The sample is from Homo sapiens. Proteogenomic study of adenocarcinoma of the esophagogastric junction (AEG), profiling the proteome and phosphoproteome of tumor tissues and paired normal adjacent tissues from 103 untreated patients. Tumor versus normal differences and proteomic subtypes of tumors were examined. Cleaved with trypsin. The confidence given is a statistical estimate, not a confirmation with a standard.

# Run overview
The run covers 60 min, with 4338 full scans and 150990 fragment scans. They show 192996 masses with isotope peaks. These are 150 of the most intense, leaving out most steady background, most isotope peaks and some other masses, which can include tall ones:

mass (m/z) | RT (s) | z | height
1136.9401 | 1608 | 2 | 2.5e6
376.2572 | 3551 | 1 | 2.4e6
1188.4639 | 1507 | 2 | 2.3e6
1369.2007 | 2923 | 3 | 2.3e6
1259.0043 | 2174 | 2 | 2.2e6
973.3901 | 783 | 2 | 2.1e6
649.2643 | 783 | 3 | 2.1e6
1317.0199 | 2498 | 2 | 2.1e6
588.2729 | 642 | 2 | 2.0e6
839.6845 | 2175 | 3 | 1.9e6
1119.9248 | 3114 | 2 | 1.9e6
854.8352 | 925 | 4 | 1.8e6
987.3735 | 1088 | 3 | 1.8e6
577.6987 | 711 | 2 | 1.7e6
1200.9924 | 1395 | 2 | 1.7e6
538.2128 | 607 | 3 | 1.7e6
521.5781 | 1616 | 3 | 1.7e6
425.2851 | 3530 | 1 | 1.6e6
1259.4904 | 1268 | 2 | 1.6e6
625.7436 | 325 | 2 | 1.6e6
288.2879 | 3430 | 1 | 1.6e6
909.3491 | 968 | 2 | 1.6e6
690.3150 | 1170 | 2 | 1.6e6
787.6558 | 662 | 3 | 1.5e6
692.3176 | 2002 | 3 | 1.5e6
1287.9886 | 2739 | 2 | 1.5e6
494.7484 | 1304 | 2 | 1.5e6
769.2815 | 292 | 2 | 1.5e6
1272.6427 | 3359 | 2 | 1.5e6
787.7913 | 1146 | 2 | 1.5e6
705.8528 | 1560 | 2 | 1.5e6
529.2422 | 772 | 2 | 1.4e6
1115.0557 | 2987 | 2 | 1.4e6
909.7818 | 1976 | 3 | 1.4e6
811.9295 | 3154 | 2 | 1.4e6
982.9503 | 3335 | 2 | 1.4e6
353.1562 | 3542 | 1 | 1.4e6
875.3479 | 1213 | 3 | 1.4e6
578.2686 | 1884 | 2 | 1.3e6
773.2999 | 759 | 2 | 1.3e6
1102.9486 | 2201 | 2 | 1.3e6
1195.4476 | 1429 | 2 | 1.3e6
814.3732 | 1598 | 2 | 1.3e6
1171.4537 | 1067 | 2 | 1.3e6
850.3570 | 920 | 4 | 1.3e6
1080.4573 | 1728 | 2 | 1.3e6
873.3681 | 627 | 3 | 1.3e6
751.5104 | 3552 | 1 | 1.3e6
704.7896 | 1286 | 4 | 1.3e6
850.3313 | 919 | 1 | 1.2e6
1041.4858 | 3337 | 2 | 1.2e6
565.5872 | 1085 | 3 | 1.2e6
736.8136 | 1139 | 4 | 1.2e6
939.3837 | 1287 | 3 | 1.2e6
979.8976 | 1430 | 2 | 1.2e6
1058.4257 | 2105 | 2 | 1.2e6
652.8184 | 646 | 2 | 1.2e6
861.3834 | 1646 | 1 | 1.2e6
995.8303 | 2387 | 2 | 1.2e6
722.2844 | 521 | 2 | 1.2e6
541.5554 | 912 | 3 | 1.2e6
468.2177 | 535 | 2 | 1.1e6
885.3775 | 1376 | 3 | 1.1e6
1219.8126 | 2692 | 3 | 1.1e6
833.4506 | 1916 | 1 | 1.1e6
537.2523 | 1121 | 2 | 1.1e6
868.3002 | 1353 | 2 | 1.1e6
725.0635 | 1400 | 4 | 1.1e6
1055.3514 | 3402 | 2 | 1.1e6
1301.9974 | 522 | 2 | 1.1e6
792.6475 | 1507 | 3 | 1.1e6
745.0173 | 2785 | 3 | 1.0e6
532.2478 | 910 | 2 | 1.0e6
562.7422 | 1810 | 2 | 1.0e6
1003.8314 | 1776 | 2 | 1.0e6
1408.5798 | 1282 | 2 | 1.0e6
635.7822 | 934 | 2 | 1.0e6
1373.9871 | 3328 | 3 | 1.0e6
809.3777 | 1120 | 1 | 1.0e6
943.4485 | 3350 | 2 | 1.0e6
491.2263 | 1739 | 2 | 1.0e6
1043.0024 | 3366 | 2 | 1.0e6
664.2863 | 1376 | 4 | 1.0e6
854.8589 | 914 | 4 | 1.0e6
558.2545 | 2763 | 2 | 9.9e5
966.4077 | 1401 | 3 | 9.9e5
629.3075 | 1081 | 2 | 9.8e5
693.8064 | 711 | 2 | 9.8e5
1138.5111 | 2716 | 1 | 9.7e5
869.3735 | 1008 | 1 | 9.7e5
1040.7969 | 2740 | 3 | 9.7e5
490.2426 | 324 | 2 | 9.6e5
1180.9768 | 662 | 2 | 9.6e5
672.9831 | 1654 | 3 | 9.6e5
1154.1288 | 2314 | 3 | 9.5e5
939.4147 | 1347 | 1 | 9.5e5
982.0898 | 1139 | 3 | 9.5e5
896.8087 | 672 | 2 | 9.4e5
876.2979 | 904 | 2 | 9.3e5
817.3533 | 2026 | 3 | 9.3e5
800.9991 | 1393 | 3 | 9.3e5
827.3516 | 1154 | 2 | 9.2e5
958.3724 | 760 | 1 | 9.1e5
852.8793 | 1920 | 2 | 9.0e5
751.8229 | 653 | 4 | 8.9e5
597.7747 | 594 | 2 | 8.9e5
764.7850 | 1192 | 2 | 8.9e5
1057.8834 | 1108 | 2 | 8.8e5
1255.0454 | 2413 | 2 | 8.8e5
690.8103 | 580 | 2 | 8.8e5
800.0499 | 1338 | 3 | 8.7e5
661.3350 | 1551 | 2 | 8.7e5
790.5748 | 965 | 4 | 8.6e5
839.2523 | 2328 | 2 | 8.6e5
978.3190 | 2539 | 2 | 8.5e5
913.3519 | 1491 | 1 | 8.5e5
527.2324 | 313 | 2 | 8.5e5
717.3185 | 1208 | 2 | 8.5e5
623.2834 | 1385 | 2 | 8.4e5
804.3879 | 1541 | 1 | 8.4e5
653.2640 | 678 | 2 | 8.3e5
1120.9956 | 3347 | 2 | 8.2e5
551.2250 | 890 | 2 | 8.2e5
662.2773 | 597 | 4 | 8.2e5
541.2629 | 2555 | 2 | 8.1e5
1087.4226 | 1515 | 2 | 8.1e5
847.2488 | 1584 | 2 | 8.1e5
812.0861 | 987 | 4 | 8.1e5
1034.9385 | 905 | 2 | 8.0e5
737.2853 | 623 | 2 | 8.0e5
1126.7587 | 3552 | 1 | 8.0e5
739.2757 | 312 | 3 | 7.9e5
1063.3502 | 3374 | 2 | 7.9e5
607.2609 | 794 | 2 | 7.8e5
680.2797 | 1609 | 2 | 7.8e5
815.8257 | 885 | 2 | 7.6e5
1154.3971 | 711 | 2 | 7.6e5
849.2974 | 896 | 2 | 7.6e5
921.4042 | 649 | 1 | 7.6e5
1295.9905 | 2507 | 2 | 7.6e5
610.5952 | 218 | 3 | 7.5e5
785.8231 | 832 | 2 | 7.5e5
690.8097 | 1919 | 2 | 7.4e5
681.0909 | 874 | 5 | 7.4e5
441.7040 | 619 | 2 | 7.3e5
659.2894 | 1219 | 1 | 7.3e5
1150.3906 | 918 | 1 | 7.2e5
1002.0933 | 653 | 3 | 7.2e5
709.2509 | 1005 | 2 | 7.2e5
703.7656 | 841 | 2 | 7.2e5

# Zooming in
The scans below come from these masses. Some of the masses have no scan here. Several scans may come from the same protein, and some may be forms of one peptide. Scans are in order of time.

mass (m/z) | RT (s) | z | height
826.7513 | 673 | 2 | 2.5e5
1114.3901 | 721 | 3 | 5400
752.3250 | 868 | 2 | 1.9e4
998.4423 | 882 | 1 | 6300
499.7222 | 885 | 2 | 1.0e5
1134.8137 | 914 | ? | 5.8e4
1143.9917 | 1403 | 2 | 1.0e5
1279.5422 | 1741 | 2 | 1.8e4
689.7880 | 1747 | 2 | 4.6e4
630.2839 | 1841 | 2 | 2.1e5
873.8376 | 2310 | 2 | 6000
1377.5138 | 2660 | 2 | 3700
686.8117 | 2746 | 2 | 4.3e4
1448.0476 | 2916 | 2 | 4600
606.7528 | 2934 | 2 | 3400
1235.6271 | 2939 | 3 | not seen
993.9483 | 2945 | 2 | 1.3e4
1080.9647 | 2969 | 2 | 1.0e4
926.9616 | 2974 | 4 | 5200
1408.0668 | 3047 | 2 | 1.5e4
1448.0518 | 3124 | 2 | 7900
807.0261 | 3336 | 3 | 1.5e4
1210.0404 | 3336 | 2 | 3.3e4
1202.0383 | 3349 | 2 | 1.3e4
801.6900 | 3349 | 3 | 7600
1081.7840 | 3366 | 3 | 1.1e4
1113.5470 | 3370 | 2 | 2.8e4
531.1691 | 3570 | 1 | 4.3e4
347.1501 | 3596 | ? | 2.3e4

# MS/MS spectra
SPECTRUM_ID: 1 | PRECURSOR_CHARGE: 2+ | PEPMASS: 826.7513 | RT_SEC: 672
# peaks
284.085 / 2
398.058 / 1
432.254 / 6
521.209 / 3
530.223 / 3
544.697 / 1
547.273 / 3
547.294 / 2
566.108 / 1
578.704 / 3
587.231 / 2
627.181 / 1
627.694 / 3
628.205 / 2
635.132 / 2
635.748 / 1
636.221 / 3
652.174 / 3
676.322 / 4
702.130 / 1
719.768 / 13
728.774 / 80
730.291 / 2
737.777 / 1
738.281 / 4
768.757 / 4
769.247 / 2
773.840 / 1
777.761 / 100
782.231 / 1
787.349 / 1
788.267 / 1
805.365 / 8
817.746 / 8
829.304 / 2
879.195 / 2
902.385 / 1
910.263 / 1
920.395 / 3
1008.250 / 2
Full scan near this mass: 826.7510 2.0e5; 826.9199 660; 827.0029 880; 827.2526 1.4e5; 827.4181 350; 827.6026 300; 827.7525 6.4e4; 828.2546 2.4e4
Top candidate: [Gln->pyro-Glu]-QGDDS[Phospho]S[Phospho]DEEDKER
Posterior probability: 0.99
Peak annotations: [(777.761, "p-98^2+"), (817.746, "p-18^2+"), (805.365, "y6"), (432.254, "y3"), (676.322, "y5"), (636.221, "y10-98^2+"), (627.694, "y9^2+"), (920.395, "y7"), (578.704, "y9-98^2+"), (547.273, "y4"), (1008.250, "b9-98"), (284.085, "b3"), (879.195, "b8-98"), (635.132, "b6-98"), (787.349, "y6-18"), (902.385, "y7-18"), (566.108, "b5"), (398.058, "int(DDS[Phospho])")]

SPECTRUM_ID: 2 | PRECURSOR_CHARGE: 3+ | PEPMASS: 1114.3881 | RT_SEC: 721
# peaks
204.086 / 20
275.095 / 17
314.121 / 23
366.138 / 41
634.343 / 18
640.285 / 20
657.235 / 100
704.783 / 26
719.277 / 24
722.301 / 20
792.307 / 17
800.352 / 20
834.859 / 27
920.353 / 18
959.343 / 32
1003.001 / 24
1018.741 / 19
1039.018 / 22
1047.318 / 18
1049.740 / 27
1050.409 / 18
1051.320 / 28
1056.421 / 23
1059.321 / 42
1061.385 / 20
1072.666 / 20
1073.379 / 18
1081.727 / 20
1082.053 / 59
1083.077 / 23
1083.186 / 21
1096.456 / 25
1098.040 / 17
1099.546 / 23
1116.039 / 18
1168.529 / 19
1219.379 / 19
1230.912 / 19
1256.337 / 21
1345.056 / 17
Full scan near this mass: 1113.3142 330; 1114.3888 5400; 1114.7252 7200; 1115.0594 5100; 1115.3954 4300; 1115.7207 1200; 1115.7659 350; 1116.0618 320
Top candidate: no reliable match

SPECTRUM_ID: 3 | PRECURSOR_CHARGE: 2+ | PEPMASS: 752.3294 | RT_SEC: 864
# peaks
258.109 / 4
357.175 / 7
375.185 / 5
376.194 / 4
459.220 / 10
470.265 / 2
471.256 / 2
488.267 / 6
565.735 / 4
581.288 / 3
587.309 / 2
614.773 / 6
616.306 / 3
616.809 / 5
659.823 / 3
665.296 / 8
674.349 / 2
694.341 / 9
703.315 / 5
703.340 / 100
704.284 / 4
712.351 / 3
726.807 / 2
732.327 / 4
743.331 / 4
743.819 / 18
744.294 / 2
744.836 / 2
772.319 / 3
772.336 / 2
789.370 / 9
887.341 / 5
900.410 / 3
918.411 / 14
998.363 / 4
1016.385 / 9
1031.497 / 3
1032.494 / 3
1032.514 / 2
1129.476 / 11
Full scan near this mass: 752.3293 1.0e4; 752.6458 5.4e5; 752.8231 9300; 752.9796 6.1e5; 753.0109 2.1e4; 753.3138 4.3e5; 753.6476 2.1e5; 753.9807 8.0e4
Top candidate: TVSSLSEDLES[Phospho]TR
Posterior probability: 0.60
Other possibilities: TVSSLSEDLEST[Phospho]R, probability 0.20; another sequence or form, probability 0.20
Peak annotations (best match): [(703.340, "p-98^2+"), (743.819, "p-17^2+"), (918.411, "y8-98"), (1129.476, "y9"), (1016.385, "y8"), (357.175, "b4-18"), (488.267, "b5"), (375.185, "b4"), (743.331, "p-18^2+"), (998.363, "y8-18"), (1032.494, "y9-98 isotope"), (1031.497, "y9-98"), (587.309, "y5-98"), (470.265, "b5-18")]

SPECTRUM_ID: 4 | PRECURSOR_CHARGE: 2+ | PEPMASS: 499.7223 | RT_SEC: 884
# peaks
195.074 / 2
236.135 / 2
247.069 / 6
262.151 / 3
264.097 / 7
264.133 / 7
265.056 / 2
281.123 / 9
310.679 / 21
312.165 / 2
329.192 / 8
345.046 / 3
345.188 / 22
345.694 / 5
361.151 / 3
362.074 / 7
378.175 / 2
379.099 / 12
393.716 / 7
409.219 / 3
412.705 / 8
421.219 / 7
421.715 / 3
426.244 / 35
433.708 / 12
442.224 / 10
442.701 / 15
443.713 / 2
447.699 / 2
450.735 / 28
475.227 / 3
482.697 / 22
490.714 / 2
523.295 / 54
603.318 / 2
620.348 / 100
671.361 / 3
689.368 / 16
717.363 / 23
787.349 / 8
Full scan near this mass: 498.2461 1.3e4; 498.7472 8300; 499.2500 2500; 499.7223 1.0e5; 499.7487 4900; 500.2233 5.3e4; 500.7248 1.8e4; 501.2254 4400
Top candidate: NPS[Phospho]PPPPGR
Posterior probability: 0.99
Peak annotations: [(620.348, "y6"), (523.295, "y5"), (426.244, "y4"), (450.735, "p-98^2+"), (345.188, "y7-98^2+"), (310.679, "y6^2+"), (689.368, "y7-98"), (442.701, "y8^2+"), (379.099, "b3"), (281.123, "b3-98"), (787.349, "y7"), (329.192, "y3"), (362.074, "b3-17"), (393.716, "y8-98^2+"), (475.227, "b5-98"), (409.219, "y4-17"), (262.151, "y5^2+"), (265.056, "int(PS[Phospho])"), (312.165, "y3-17"), (378.175, "b4-98"), (603.318, "y6-17"), (195.074, "b2-17"), (490.714, "p-18^2+")]

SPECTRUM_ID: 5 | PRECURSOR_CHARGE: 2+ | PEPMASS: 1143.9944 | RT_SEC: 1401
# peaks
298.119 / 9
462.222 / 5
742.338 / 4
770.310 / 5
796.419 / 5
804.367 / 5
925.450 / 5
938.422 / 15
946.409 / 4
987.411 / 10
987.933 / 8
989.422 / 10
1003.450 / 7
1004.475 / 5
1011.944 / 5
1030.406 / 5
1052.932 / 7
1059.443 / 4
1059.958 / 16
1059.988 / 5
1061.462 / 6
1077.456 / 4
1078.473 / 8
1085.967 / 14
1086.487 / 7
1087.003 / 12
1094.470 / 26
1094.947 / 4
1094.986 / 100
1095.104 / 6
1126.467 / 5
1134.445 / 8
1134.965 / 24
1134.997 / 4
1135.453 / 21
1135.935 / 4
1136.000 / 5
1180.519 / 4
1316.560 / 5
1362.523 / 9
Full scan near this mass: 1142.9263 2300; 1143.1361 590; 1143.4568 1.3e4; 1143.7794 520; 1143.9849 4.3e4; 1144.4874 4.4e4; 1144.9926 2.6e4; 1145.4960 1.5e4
Top candidate: AIEPQKEEADENYNS[Phospho]VNTR
Posterior probability: 0.55
Other possibilities: AIEPQKEEADENYNSVNT[Phospho]R, probability 0.35
Peak annotations (best match): [(1094.986, "p-98^2+"), (938.422, "y16-98^2+"), (987.411, "y16^2+"), (1362.523, "y11"), (1078.473, "y9-98"), (770.310, "y6"), (1030.406, "y8-17"), (796.419, "b7"), (925.450, "b8"), (1134.997, "p-18^2+")]

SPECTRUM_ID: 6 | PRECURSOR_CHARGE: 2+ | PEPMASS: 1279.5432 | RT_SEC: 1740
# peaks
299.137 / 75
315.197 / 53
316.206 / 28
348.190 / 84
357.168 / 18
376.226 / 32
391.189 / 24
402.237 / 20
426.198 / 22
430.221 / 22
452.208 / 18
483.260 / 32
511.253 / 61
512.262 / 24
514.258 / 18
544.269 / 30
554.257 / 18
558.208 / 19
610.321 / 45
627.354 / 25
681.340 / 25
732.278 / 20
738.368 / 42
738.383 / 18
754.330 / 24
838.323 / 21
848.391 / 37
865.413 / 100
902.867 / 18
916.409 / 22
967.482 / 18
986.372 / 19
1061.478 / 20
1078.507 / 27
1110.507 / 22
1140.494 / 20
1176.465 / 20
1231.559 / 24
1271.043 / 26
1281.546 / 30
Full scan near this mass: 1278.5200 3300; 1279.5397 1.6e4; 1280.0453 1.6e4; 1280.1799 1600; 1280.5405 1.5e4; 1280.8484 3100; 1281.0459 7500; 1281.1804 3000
Top candidate: not identified

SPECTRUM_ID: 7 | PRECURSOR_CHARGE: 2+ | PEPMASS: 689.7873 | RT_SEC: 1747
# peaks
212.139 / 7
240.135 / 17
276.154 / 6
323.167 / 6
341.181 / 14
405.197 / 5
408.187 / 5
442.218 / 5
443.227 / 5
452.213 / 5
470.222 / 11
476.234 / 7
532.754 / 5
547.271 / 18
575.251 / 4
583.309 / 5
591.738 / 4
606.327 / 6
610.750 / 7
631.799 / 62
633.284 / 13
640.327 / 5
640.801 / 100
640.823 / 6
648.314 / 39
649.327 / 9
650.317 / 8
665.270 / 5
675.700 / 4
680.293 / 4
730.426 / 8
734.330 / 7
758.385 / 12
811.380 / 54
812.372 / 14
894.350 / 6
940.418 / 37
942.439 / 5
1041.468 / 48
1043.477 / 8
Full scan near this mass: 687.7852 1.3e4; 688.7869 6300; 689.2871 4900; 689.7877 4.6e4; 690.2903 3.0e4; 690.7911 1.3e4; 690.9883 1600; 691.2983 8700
Top candidate: GS[Phospho]ITEYTAAEEK
Posterior probability: 0.99
Peak annotations: [(640.801, "p-98^2+"), (811.380, "y7"), (1041.468, "y9"), (648.314, "y6"), (940.418, "y8"), (547.271, "y5"), (240.135, "b3-98"), (341.181, "b4-98"), (633.284, "b6-98"), (470.222, "b5-98"), (734.330, "b7-98"), (476.234, "y4"), (276.154, "y2"), (405.197, "y3")]

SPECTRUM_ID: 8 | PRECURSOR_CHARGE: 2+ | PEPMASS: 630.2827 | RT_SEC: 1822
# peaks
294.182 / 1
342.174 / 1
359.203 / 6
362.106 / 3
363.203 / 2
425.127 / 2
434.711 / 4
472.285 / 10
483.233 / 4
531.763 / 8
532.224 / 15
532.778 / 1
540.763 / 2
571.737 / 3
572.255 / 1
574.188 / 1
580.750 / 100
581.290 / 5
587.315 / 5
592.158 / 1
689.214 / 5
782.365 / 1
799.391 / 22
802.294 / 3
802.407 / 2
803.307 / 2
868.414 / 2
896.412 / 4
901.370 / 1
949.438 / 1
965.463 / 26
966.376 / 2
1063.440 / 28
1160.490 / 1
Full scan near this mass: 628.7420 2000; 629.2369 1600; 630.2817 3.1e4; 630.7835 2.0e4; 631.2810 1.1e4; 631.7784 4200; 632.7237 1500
Top candidate: VPPS[Phospho]PDDLPSR
Posterior probability: 0.99
Peak annotations: [(580.750, "y10^2+"), (1063.440, "y9"), (965.463, "y9-98"), (799.391, "y7"), (532.224, "y9^2+"), (472.285, "y4"), (531.763, "y10-98^2+"), (359.203, "y3"), (581.290, "p-98^2+"), (689.214, "int(PPS[Phospho]PDD)"), (587.315, "y5"), (434.711, "y8-98^2+"), (483.233, "y9-98^2+"), (571.737, "y10-18^2+"), (868.414, "y8-98"), (363.203, "b4-98"), (966.376, "y8"), (342.174, "y3-17"), (782.365, "y7-17"), (901.370, "b8"), (574.188, "int(PPS[Phospho]PD)"), (294.182, "b3"), (1160.490, "y10")]

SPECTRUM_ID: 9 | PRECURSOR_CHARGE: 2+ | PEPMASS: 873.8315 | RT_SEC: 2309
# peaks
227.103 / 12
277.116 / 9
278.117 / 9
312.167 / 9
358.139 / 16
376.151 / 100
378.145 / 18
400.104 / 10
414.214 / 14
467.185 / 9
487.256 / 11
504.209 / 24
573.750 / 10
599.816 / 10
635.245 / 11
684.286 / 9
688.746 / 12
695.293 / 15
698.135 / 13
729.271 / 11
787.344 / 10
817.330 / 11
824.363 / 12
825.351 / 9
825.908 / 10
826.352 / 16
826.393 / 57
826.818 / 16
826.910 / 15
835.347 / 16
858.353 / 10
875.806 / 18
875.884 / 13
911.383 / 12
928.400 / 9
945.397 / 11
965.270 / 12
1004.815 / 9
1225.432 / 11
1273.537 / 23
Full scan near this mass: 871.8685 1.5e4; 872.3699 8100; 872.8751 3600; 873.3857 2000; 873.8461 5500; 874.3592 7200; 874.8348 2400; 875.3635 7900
Top candidate: FES[Phospho]PESQASAEQPEM
Posterior probability: 0.45
Other possibilities: FESPES[Phospho]QASAEQPEM, probability 0.30; FESPESQAS[Phospho]AEQPEM, probability 0.15
Peak annotations (best match): [(376.151, "y3"), (504.209, "y4"), (1273.537, "b12-98"), (358.139, "y3-18"), (1225.432, "b11-18"), (945.397, "b9-98"), (858.353, "b8-98"), (277.116, "b2")]

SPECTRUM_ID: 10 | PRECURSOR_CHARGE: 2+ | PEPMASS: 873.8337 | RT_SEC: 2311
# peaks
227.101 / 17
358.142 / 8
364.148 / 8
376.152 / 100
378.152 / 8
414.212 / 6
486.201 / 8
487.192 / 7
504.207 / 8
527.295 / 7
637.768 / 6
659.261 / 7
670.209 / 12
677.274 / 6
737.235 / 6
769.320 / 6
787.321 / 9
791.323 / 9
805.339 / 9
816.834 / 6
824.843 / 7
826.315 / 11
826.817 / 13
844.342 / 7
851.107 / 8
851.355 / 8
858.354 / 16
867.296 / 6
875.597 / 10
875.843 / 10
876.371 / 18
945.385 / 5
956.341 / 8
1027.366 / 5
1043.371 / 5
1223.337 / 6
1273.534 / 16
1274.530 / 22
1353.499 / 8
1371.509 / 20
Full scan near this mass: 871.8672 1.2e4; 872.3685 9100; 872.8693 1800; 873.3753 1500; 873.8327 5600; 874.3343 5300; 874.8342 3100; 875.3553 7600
Top candidate: FES[Phospho]PESQASAEQPEM
Posterior probability: 0.55
Other possibilities: FESPES[Phospho]QASAEQPEM, probability 0.35; FESPESQAS[Phospho]AEQPEM, probability 0.10
Peak annotations (best match): [(376.152, "y3"), (1274.530, "b12-98 isotope"), (1371.509, "b12"), (227.101, "int(PE)"), (858.354, "b8-98"), (1273.534, "b12-98"), (670.209, "b5"), (787.321, "b7-98"), (791.323, "y7"), (486.201, "y4-18"), (504.207, "y4"), (358.142, "y3-18"), (956.341, "b8"), (1353.499, "b12-18"), (824.843, "p-98^2+"), (659.261, "b6-98"), (844.342, "y8-18"), (867.296, "b7-18"), (945.385, "b9-98"), (1043.371, "b9")]

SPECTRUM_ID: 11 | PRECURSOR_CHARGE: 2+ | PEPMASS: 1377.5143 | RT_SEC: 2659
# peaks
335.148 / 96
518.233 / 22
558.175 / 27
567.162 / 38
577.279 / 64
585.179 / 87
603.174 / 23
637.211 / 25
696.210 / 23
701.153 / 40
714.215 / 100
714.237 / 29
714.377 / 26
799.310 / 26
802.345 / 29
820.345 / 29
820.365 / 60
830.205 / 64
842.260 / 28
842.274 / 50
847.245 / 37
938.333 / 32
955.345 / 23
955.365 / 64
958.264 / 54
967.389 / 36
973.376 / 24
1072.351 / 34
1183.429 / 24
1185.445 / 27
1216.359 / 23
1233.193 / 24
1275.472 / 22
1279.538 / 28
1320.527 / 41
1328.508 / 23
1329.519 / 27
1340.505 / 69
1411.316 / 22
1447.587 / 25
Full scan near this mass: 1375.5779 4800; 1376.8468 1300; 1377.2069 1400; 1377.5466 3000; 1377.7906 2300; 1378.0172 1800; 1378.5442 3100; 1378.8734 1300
Top candidate: S[Phospho]SSDDEEQLTELDEEM[Oxidation]ENEIC[Carbamidomethyl]R
Posterior probability: 0.60
Other possibilities: SSS[Phospho]DDEEQLTELDEEM[Oxidation]ENEIC[Carbamidomethyl]R, probability 0.15; SS[Phospho]SDDEEQLTELDEEM[Oxidation]ENEIC[Carbamidomethyl]R, probability 0.15
Peak annotations (best match): [(335.148, "y2"), (1340.505, "y10"), (830.205, "b7"), (577.279, "y4"), (820.365, "y6"), (958.264, "b8"), (701.153, "b6"), (967.389, "y7"), (802.345, "y6-18"), (973.376, "b9-98"), (1328.508, "p-98^2+")]

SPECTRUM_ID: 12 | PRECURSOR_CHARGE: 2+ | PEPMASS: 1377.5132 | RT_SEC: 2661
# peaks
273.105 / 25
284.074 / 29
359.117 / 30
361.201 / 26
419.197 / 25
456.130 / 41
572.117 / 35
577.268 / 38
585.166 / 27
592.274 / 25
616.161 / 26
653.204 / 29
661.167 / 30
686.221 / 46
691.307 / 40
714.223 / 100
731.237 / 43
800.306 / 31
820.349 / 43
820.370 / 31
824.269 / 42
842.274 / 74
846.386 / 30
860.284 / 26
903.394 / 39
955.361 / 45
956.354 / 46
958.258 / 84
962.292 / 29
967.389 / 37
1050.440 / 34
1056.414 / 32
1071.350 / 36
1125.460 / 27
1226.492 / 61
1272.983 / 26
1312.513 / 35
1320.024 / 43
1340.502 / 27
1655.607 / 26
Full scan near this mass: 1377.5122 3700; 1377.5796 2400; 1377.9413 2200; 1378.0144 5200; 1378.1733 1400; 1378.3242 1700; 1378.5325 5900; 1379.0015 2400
Top candidate: S[Phospho]SSDDEEQLTELDEEM[Oxidation]ENEIC[Carbamidomethyl]R
Posterior probability: 0.50
Other possibilities: SS[Phospho]SDDEEQLTELDEEM[Oxidation]ENEIC[Carbamidomethyl]R, probability 0.20; SSS[Phospho]DDEEQLTELDEEM[Oxidation]ENEIC[Carbamidomethyl]R, probability 0.15
Peak annotations (best match): [(958.258, "b8"), (691.307, "y5"), (903.394, "y7-64"), (577.268, "y4"), (967.389, "y7"), (1071.350, "b9"), (572.117, "b5"), (820.370, "y6"), (359.117, "b4-98"), (1340.502, "y10"), (860.284, "b8-98")]

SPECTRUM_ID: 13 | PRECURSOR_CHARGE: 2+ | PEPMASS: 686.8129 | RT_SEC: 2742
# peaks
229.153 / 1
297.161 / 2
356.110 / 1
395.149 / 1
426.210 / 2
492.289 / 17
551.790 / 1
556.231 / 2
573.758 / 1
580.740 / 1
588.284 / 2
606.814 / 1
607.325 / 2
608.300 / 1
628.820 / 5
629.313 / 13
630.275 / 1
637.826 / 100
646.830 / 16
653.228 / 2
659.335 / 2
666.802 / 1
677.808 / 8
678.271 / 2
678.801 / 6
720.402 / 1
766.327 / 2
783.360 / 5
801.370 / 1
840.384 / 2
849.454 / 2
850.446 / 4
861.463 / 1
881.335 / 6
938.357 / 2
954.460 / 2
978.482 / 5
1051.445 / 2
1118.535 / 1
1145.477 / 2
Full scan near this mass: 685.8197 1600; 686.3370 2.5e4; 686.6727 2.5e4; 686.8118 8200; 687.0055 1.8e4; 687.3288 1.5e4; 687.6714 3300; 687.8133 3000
Top candidate: RAS[Phospho]EELDGLFR
Posterior probability: 0.99
Peak annotations: [(637.826, "p-98^2+"), (492.289, "y4"), (677.808, "p-18^2+"), (881.335, "b7"), (783.360, "b7-98"), (978.482, "y8"), (653.228, "b5"), (426.210, "b4-98"), (607.325, "y5"), (1051.445, "b9"), (849.454, "y7"), (840.384, "b8-98"), (1145.477, "y9"), (297.161, "b3-98"), (938.357, "b8"), (766.327, "b6"), (720.402, "y6"), (395.149, "b3"), (1118.535, "y10-98")]

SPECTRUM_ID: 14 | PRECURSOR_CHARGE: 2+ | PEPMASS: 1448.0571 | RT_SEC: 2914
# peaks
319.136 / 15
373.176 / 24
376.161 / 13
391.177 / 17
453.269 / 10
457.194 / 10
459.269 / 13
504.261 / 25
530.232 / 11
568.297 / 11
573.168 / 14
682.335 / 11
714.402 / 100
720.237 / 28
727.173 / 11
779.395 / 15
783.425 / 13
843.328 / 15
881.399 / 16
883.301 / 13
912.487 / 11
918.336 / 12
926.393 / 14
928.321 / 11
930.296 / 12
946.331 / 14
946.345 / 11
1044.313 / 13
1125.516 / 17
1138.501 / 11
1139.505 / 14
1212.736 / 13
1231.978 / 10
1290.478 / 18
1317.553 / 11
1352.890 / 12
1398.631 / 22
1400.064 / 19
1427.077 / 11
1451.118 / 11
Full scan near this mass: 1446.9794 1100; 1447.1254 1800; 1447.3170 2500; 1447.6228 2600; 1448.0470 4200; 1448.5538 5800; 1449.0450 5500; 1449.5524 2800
Top candidate: GFNGC[Carbamidomethyl]DS[Phospho]PEPDGEDSLEQS[Phospho]PLLEDK
Posterior probability: 0.90
Peak annotations: [(714.402, "y6"), (720.237, "b7-98"), (504.261, "y4"), (373.176, "y3-18"), (391.177, "y3"), (881.399, "y7"), (319.136, "b3"), (1139.505, "y9 isotope"), (926.393, "y16^2+"), (946.331, "b9-98"), (1044.313, "b9"), (376.161, "b4"), (783.425, "y7-98"), (568.297, "int(PLLED)"), (1138.501, "y9"), (453.269, "int(PLLE)")]

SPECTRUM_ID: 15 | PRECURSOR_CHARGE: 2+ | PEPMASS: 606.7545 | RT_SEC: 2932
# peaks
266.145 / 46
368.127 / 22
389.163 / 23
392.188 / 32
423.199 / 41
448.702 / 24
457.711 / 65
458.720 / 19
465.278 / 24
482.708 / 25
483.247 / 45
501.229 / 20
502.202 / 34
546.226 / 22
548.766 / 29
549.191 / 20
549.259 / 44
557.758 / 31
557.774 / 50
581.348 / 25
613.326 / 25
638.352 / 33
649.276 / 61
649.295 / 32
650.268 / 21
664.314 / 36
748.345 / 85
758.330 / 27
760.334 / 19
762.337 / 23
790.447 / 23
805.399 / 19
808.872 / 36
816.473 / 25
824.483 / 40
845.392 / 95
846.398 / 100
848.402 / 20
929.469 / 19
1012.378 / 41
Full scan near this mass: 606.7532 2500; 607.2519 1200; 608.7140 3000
Top candidate: SLS[Phospho]PVFNHTM
Posterior probability: 0.98
Peak annotations: [(846.398, "y7 isotope"), (845.392, "y7"), (748.345, "y6"), (457.711, "y8-98^2+"), (649.276, "y5"), (557.774, "p-98^2+"), (483.247, "b9-98^2+"), (423.199, "y7^2+"), (1012.378, "y8"), (502.202, "y4"), (613.326, "b6-98"), (546.226, "b5-18"), (368.127, "b3")]

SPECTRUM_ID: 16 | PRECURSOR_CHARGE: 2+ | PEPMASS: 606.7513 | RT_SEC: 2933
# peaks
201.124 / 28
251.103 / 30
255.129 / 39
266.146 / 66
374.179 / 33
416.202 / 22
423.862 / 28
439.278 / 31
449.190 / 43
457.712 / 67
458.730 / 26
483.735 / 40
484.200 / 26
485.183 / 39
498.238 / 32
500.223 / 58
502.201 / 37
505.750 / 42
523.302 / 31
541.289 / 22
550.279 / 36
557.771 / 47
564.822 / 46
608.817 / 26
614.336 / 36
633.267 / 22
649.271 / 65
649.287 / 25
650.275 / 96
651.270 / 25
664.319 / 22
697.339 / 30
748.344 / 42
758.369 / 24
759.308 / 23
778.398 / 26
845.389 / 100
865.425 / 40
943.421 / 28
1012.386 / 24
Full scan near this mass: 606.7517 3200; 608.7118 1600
Same precursor as scan 15 and at about the same time. Shared peaks include scan 15's y4, y5, y6, y7 and y8.
Top candidate: SLS[Phospho]PVFNHTM
Posterior probability: 0.99
Peak annotations: [(845.389, "y7"), (457.712, "y8-98^2+"), (649.271, "y5"), (500.223, "int(FNHT)"), (557.771, "p-98^2+"), (748.344, "y6"), (485.183, "y4-17"), (502.201, "y4"), (498.238, "int(VFNH)"), (251.103, "y2"), (201.124, "b2"), (484.200, "y4-18"), (1012.386, "y8")]

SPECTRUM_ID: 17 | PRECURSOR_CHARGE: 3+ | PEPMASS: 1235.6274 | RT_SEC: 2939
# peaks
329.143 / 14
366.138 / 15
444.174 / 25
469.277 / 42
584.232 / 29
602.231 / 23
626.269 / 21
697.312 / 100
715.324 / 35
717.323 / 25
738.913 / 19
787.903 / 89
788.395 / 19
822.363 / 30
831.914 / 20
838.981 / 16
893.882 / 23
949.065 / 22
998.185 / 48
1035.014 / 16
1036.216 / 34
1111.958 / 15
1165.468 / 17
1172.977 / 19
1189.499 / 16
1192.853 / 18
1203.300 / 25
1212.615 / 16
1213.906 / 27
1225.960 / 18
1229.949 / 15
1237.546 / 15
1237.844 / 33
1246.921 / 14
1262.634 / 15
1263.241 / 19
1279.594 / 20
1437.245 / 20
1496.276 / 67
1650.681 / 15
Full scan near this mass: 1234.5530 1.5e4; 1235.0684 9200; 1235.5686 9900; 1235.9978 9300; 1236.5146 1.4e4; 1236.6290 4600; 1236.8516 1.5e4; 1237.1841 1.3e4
Top candidate: AEQDASIPPGTHEALLQTALSPPPPPTRPVS[Phospho]PPQK
Posterior probability: 0.55
Other possibilities: another sequence or form, probability 0.45
Peak annotations: [(697.312, "b7-18"), (787.903, "y14^2+"), (469.277, "y4"), (715.324, "b7"), (584.232, "b6-18"), (717.323, "y6-18"), (444.174, "b4"), (602.231, "b6"), (1437.245, "b28^2+"), (738.913, "y14-98^2+"), (838.981, "y16-98^2+"), (1229.949, "p-17^3+"), (329.143, "b3")]

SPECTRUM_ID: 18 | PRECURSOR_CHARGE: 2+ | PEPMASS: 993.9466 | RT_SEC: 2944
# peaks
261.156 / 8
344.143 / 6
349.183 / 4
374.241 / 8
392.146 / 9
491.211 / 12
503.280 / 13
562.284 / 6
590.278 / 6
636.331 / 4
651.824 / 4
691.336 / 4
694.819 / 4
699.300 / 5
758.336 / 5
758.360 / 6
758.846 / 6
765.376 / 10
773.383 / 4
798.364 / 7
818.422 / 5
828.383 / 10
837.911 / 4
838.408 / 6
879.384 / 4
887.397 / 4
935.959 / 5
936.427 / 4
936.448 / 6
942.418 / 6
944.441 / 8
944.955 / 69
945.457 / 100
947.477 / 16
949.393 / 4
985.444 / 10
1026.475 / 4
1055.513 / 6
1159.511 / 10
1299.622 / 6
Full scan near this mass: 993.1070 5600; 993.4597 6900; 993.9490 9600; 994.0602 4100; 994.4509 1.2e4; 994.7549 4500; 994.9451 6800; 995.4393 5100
Top candidate: VDEFVTHNLS[Phospho]FDEINK
Posterior probability: 0.99
Peak annotations: [(945.457, "p-98^2+ isotope"), (944.955, "p-98^2+"), (947.477, "y8-98"), (503.280, "y4"), (491.211, "b4"), (765.376, "y6"), (985.444, "p-17^2+"), (1159.511, "y9"), (828.383, "b7"), (392.146, "int(DEF)"), (374.241, "y3"), (261.156, "y2"), (344.143, "b3"), (590.278, "b5"), (1055.513, "b9"), (838.408, "y14-98^2+ isotope"), (562.284, "a5"), (942.418, "b8"), (1299.622, "y11-98"), (758.336, "b13-98^2+"), (699.300, "y11^2+"), (837.911, "y14-98^2+"), (773.383, "y13-98^2+"), (691.336, "b6")]

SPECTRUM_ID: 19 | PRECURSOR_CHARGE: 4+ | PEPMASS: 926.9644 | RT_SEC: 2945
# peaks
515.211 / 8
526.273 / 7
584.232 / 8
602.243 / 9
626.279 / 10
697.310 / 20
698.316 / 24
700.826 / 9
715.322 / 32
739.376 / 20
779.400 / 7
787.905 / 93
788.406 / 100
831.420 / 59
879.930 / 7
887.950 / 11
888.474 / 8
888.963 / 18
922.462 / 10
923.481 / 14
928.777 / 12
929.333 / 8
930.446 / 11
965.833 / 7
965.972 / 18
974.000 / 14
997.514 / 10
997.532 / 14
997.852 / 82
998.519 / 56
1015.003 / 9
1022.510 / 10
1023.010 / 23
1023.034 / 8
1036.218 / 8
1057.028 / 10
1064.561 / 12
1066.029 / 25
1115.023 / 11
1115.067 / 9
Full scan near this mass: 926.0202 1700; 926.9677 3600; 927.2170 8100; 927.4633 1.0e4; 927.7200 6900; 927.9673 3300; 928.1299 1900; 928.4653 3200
Top candidate: AEQDASIPPGTHEALLQTALSPPPPPTRPVS[Phospho]PPQK
Posterior probability: 0.85
Other possibilities: another sequence or form, probability 0.15
Peak annotations: [(788.406, "y14^2+ isotope"), (787.905, "y14^2+"), (831.420, "y15^2+"), (715.322, "b7"), (1066.029, "b21^2+"), (1023.010, "b20^2+ isotope"), (697.310, "b7-18"), (739.376, "y13^2+"), (965.972, "b19^2+"), (974.000, "y18^2+"), (923.481, "y17^2+"), (887.950, "y16^2+"), (930.446, "b18^2+"), (1057.028, "b21-18^2+"), (997.514, "y28^3+"), (922.462, "p-18^4+"), (1022.510, "b20^2+"), (602.243, "b6"), (515.211, "b5"), (584.232, "b6-18"), (779.400, "y14-17^2+"), (879.930, "b17^2+")]

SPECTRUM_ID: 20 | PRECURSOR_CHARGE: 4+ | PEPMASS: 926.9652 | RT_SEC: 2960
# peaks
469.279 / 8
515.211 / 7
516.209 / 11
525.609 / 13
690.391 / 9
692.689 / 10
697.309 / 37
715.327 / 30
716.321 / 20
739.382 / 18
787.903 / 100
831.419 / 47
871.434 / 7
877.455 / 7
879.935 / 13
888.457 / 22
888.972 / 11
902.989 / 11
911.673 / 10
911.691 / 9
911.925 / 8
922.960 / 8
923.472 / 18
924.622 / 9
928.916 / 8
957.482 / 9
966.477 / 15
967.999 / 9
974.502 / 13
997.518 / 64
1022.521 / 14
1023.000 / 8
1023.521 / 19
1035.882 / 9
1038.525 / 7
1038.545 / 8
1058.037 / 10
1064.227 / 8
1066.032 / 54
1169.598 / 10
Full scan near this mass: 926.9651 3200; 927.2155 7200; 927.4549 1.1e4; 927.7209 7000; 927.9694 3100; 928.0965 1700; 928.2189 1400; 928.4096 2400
Same precursor as scan 19 and at about the same time. Shared peaks include that scan's b17^2+, b20^2+, b21^2+, y13^2+, y14^2+, y15^2+, y17^2+ and y28^3+.
Top candidate: AEQDASIPPGTHEALLQTALSPPPPPTRPVS[Phospho]PPQK
Posterior probability: 0.55
Other possibilities: another sequence or form, probability 0.45
Peak annotations: [(787.903, "y14^2+"), (997.518, "y28^3+"), (1066.032, "b21^2+"), (831.419, "y15^2+"), (697.309, "b7-18"), (715.327, "b7"), (923.472, "y17^2+"), (739.382, "y13^2+"), (1022.521, "b20^2+"), (525.609, "y14^3+"), (879.935, "b17^2+"), (957.482, "b19-17^2+"), (690.391, "y13-98^2+"), (469.279, "y4"), (1064.227, "y30^3+"), (515.211, "b5"), (871.434, "b17-17^2+")]

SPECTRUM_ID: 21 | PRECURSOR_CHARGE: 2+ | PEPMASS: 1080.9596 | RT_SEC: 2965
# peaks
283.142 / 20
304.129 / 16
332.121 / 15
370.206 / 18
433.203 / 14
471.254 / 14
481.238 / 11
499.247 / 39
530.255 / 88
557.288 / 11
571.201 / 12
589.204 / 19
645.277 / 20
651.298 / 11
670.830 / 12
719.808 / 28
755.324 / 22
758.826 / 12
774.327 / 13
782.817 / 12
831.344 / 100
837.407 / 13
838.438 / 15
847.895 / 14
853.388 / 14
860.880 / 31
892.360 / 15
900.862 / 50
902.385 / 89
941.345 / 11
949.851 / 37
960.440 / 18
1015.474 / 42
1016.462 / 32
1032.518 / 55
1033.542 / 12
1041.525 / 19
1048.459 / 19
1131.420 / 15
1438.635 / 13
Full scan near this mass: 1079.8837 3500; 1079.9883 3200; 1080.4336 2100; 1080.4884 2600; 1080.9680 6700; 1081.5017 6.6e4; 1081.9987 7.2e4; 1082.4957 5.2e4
Top candidate: AAVQELS[Phospho]S[Phospho]SILAGEDPEER
Posterior probability: 0.50
Other possibilities: AAVQELS[Phospho]SS[Phospho]ILAGEDPEER, probability 0.35; AAVQELSS[Phospho]S[Phospho]ILAGEDPEER, probability 0.15
Peak annotations (best match): [(831.344, "y7"), (902.385, "y8"), (530.255, "y4"), (1015.474, "y9"), (499.247, "b5"), (645.277, "y5"), (1048.459, "b10-98"), (370.206, "b4"), (433.203, "y3"), (471.254, "a5"), (774.327, "y6"), (481.238, "b5-18")]

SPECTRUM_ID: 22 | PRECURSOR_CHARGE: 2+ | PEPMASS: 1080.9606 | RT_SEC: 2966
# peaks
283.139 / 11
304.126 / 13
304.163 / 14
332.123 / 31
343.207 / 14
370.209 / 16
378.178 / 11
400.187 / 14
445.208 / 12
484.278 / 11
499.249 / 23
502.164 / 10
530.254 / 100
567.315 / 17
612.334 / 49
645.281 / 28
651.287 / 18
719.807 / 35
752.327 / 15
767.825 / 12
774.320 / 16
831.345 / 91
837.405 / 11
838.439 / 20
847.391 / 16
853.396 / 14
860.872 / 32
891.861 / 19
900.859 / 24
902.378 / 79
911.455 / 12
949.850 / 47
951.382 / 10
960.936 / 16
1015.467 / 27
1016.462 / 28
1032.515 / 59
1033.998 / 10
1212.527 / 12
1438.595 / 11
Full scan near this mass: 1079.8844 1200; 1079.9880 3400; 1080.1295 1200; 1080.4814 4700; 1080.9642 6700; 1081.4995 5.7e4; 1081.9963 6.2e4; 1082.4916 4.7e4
Top candidate: AAVQELS[Phospho]S[Phospho]SILAGEDPEER
Posterior probability: 0.35
Other possibilities: AAVQELS[Phospho]SS[Phospho]ILAGEDPEER, probability 0.30; AAVQELSS[Phospho]S[Phospho]ILAGEDPEER, probability 0.30
Peak annotations (best match): [(530.254, "y4"), (831.345, "y7"), (902.378, "y8"), (612.334, "b6"), (645.281, "y5"), (1016.462, "y9 isotope"), (1015.467, "y9"), (499.249, "b5"), (774.320, "y6"), (370.209, "b4"), (960.936, "y17-98^2+"), (304.163, "y2"), (951.382, "y16-18^2+")]

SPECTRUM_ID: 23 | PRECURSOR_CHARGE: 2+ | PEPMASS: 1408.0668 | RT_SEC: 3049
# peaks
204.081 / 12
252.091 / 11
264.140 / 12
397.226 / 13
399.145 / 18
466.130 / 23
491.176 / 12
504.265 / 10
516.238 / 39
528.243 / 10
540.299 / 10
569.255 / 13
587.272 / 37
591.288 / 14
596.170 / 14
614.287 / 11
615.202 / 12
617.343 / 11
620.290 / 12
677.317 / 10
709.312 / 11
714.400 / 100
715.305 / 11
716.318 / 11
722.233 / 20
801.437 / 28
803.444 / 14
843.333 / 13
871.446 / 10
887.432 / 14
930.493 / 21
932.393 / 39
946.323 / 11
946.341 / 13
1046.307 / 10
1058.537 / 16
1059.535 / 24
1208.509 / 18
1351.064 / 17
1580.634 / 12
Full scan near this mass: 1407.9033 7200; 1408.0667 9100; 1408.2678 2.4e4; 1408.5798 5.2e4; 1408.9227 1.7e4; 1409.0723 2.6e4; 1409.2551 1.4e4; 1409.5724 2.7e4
Top candidate: GFNGC[Carbamidomethyl]DSPEPDGEDS[Phospho]LEQSPLLEDK
Posterior probability: 0.40
Other possibilities: GFNGC[Carbamidomethyl]DS[Phospho]PEPDGEDSLEQSPLLEDK, probability 0.20; another sequence or form, probability 0.40
Peak annotations (best match): [(714.400, "y6"), (801.437, "y7"), (1058.537, "y9"), (946.341, "b9-18"), (617.343, "y5"), (504.265, "y4")]

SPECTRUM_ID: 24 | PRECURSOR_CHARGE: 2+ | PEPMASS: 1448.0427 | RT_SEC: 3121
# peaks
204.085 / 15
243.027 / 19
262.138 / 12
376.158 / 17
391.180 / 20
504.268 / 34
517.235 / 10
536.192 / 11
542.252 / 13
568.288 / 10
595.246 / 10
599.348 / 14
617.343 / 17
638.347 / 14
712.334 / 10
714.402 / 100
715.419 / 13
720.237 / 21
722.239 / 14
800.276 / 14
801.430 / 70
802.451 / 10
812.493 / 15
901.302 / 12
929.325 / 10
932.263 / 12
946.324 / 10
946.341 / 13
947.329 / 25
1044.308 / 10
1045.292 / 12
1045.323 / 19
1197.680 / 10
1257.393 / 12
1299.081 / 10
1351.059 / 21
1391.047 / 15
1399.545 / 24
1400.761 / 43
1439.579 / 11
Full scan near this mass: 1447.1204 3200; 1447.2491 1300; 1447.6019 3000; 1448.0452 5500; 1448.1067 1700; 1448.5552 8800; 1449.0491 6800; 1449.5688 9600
The same precursor as scan 14, but 3 min later. A modification may sit on another residue here, which would move the fragments between the two sites. The peaks in common include that scan's b4, b9, y3, y4 and y6.
Top candidate: GFNGC[Carbamidomethyl]DS[Phospho]PEPDGEDS[Phospho]LEQSPLLEDK
Posterior probability: 0.75
Other possibilities: GFNGC[Carbamidomethyl]DS[Phospho]PEPDGEDSLEQS[Phospho]PLLEDK, probability 0.15
Peak annotations (best match): [(714.402, "y6"), (801.430, "y7"), (504.268, "y4"), (720.237, "b7-98"), (391.180, "y3"), (376.158, "b4"), (617.343, "y5"), (946.341, "b9-98"), (262.138, "y2"), (536.192, "b5"), (1044.308, "b9")]

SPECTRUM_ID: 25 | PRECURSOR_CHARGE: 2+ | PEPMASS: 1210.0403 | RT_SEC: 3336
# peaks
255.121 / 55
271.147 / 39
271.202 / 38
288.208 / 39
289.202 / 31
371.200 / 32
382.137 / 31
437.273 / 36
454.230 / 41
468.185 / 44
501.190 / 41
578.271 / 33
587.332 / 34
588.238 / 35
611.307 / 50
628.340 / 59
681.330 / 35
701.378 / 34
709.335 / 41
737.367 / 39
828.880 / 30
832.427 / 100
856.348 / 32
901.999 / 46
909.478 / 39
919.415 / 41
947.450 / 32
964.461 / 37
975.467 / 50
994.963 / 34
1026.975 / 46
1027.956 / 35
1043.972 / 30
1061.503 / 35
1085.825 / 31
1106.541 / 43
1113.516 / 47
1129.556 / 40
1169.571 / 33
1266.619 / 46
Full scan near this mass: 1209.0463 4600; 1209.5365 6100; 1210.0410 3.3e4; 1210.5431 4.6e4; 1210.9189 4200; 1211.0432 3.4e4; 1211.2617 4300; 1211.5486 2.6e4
Top candidate: S[Phospho]LSPVFNHTM[Oxidation]VYDGFGPADLR
Posterior probability: 0.40
Other possibilities: SLSPVFNHT[Phospho]M[Oxidation]VYDGFGPADLR, probability 0.10; SLS[Phospho]PVFNHTM[Oxidation]VYDGFGPADLR, probability 0.05; another sequence or form, probability 0.45
Peak annotations (best match): [(832.427, "y8"), (628.340, "y6"), (611.307, "y6-17"), (919.415, "y16-18^2+"), (288.208, "y2"), (1061.503, "y19-17^2+"), (947.450, "y9")]

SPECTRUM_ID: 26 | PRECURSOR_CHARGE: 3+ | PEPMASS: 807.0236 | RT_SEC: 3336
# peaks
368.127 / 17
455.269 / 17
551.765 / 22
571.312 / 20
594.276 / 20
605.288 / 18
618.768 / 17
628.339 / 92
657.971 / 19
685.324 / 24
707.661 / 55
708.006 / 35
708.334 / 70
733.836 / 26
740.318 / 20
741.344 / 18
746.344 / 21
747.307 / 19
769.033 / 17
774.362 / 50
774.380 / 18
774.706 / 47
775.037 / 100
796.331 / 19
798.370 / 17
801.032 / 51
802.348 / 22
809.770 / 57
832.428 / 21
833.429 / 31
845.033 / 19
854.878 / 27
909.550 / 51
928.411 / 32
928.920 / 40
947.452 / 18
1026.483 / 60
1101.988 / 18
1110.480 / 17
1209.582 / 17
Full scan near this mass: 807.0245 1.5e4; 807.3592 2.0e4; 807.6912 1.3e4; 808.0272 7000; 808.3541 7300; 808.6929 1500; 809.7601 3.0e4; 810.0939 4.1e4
Top candidate: SLS[Phospho]PVFNHTM[Oxidation]VYDGFGPADLR
Posterior probability: 0.60
Other possibilities: S[Phospho]LSPVFNHTM[Oxidation]VYDGFGPADLR, probability 0.25
Peak annotations (best match): [(628.339, "y6"), (1026.483, "y18^2+"), (801.032, "p-18^3+"), (928.920, "y16^2+ isotope"), (928.411, "y16^2+"), (854.878, "y15^2+"), (832.428, "y8"), (571.312, "y5"), (740.318, "y19^3+"), (605.288, "y11^2+"), (947.452, "y9"), (774.380, "p-98^3+"), (368.127, "b3"), (1209.582, "y11")]

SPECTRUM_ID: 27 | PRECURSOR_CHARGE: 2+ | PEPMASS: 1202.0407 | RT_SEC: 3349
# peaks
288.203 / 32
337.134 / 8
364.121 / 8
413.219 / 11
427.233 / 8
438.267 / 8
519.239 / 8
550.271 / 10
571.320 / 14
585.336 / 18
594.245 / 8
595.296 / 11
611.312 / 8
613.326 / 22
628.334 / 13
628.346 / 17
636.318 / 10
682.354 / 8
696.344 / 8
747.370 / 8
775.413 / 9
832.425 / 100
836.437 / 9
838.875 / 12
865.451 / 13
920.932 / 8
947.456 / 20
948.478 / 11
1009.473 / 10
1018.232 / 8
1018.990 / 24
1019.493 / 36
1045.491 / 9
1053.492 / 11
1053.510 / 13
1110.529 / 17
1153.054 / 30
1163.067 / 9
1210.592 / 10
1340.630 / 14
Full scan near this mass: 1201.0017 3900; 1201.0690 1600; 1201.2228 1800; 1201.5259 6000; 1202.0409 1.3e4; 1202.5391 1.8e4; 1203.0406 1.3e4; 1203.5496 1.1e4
Top candidate: S[Phospho]LSPVFNHTMVYDGFGPADLR
Posterior probability: 0.45
Other possibilities: SLS[Phospho]PVFNHTMVYDGFGPADLR, probability 0.25; SLSPVFNHT[Phospho]MVYDGFGPADLR, probability 0.15
Peak annotations (best match): [(832.425, "y8"), (288.203, "y2"), (1153.054, "p-98^2+"), (613.326, "b6-98"), (947.456, "y9"), (628.346, "y6"), (1110.529, "y10"), (1340.630, "y12"), (571.320, "y5"), (595.296, "int(PVFNH)"), (1053.492, "y19-17^2+"), (1009.473, "b19-98^2+"), (775.413, "y7"), (696.344, "int(PVFNHT)"), (611.312, "y6-17")]

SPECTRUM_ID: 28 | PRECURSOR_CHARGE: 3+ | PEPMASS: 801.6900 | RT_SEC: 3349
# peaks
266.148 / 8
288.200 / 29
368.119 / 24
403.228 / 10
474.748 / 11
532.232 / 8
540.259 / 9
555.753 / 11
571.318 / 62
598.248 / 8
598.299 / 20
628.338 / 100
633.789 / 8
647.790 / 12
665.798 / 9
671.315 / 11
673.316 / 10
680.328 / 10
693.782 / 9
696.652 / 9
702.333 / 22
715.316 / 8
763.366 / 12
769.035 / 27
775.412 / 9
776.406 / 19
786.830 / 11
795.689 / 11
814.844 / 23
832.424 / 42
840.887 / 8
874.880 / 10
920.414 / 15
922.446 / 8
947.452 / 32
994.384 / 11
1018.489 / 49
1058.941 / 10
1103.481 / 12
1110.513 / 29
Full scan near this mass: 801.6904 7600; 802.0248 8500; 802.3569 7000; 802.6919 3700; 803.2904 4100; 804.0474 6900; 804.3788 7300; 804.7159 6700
Top candidate: SLS[Phospho]PVFNHTMVYDGFGPADLR
Posterior probability: 0.65
Other possibilities: S[Phospho]LSPVFNHTMVYDGFGPADLR, probability 0.30
Peak annotations (best match): [(628.338, "y6"), (571.318, "y5"), (1018.489, "y18^2+"), (832.424, "y8"), (947.452, "y9"), (1110.513, "y10"), (288.200, "y2"), (769.035, "p-98^3+"), (368.119, "b3"), (814.844, "b14^2+"), (598.299, "b11-98^2+"), (920.414, "y16^2+"), (555.753, "y10^2+"), (795.689, "p-18^3+"), (403.228, "y3"), (775.412, "y7"), (532.232, "b9^2+")]

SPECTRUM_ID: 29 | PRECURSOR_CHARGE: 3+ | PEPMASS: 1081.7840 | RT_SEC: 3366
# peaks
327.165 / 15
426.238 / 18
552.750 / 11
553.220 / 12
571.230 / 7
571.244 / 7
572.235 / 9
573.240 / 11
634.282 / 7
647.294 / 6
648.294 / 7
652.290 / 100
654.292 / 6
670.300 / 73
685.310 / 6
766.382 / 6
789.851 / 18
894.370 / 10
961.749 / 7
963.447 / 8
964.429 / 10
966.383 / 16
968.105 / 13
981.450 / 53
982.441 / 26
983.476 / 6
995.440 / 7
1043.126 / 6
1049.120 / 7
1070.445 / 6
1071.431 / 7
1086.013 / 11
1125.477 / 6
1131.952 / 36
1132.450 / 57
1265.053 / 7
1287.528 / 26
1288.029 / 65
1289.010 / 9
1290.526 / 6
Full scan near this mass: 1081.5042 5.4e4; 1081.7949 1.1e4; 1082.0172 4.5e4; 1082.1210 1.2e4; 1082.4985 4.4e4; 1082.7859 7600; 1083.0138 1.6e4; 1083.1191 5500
Top candidate: DEPQTVPDVPSFGES[Phospho]PPLS[Phospho]PIDMDTQER
Posterior probability: 0.85
Other possibilities: another sequence or form, probability 0.15
Peak annotations: [(652.290, "b6-18"), (670.300, "b6"), (1288.029, "y22^2+ isotope"), (1132.450, "y19^2+ isotope"), (981.450, "b9"), (1131.952, "y19^2+"), (1287.528, "y22^2+"), (789.851, "y13^2+"), (966.383, "y16^2+"), (327.165, "int(PQT)"), (553.220, "b5-18"), (552.750, "y9^2+"), (894.370, "y7"), (964.429, "b9-17"), (572.235, "int(PIDMD)"), (963.447, "b9-18"), (1049.120, "p-98^3+"), (571.230, "b5"), (648.294, "y5")]

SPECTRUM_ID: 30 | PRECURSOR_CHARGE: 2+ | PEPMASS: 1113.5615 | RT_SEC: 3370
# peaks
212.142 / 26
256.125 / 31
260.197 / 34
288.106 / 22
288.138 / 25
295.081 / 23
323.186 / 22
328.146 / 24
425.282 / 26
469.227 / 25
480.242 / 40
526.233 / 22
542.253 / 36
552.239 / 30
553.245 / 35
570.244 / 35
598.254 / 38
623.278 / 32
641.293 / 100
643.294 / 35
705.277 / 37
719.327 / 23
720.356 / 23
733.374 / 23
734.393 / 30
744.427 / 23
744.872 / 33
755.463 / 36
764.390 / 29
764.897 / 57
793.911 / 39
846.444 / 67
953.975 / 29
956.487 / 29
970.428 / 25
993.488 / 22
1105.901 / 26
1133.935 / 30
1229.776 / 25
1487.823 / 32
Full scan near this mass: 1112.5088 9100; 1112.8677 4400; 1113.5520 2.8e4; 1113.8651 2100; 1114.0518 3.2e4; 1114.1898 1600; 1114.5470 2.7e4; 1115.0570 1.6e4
Top candidate: ADGAPSAAPPDGLLAS[Phospho]PDLGLLK
Posterior probability: 0.90
Peak annotations: [(641.293, "b8"), (480.242, "int(PPDGL)"), (755.463, "y7"), (542.253, "a7"), (570.244, "b7"), (260.197, "y2"), (744.872, "y14^2+"), (1487.823, "y15-98"), (623.278, "b8-18"), (256.125, "int(APS)"), (552.239, "b7-18"), (956.487, "y19^2+"), (744.427, "y15-98^2+"), (993.488, "y9")]

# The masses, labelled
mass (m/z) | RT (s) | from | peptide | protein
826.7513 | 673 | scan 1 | [Gln->pyro-Glu]-QGDDS[Phospho]S[Phospho]DEEDKER | STX4
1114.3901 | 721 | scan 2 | unassigned | -
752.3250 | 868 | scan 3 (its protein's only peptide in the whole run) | TVSSLSEDLES[Phospho]TR (site uncertain) | MMRN1 (rests on one peptide)
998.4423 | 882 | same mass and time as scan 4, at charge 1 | NPS[Phospho]PPPPGR | SAAL1
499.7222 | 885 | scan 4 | NPS[Phospho]PPPPGR | SAAL1
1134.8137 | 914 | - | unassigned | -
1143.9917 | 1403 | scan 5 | AIEPQKEEADENYNS[Phospho]VNTR (site uncertain) | STX4
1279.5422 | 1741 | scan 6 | unassigned | -
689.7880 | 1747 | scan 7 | GS[Phospho]ITEYTAAEEK | BNIP2
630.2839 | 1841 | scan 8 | VPPS[Phospho]PDDLPSR | SYTL1
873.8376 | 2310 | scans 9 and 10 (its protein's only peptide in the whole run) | FES[Phospho]PESQASAEQPEM (site uncertain) | VPS26A (rests on one peptide)
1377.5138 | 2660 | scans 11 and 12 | S[Phospho]SSDDEEQLTELDEEM[Oxidation]ENEIC[Carbamidomethyl]R (site uncertain) | SAAL1
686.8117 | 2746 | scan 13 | RAS[Phospho]EELDGLFR | MEF2D
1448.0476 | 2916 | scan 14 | GFNGC[Carbamidomethyl]DS[Phospho]PEPDGEDSLEQS[Phospho]PLLEDK | MEF2D
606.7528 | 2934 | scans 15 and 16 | SLS[Phospho]PVFNHTM | SYTL1
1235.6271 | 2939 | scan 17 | AEQDASIPPGTHEALLQTALSPPPPPTRPVS[Phospho]PPQK (uncertain) | POLL, if the peptide is right
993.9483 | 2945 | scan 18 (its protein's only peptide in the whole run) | VDEFVTHNLS[Phospho]FDEINK | ADH5 (rests on one peptide)
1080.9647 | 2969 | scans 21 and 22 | AAVQELS[Phospho]S[Phospho]SILAGEDPEER (site uncertain) | PSEN1
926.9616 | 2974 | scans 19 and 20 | AEQDASIPPGTHEALLQTALSPPPPPTRPVS[Phospho]PPQK | POLL
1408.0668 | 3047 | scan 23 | GFNGC[Carbamidomethyl]DSPEPDGEDS[Phospho]LEQSPLLEDK (only a guess) | MEF2D, if the peptide is right
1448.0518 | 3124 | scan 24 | GFNGC[Carbamidomethyl]DS[Phospho]PEPDGEDS[Phospho]LEQSPLLEDK (site uncertain) | MEF2D
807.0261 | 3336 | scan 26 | SLS[Phospho]PVFNHTM[Oxidation]VYDGFGPADLR (site uncertain) | SYTL1
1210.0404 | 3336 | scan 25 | S[Phospho]LSPVFNHTM[Oxidation]VYDGFGPADLR (only a guess) | SYTL1, if the peptide is right
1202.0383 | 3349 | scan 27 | S[Phospho]LSPVFNHTMVYDGFGPADLR (site uncertain) | SYTL1
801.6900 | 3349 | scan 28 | SLS[Phospho]PVFNHTMVYDGFGPADLR (site uncertain) | SYTL1
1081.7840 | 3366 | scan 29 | DEPQTVPDVPSFGES[Phospho]PPLS[Phospho]PIDMDTQER | JUND
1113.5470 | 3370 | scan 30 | ADGAPSAAPPDGLLAS[Phospho]PDLGLLK | JUND
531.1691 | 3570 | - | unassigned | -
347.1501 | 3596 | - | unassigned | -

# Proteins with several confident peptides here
- Scans 1 and 5: 2 peptides of Syntaxin-4 (STX4, Q12846). These scans cover residues 10-22 and 103-121 of its 297 residues.
- Scans 4, 11 and 12: 2 peptides of Protein SAAL1 (SAAL1, Q96ER3). These scans cover residues 4-12 and 54-75 of its 474 residues.
- Scans 8, 15, 16, 26, 27 and 28: 3 peptides of Synaptotagmin-like protein 1 (SYTL1, Q8IYJ3). These scans cover residues 389-399 and 468-488 of its 562 residues. Scan 25 may belong here too.
- Scans 13, 14 and 24: 2 peptides of Myocyte-specific enhancer factor 2D (MEF2D, Q14814). These scans cover residues 92-116 and 119-129 of its 521 residues. Scan 23 may belong here too.
- Scans 29 and 30: 2 peptides of Transcription factor JunD (JUND, P17535). These scans cover residues 75-97 and 241-268 of its 347 residues.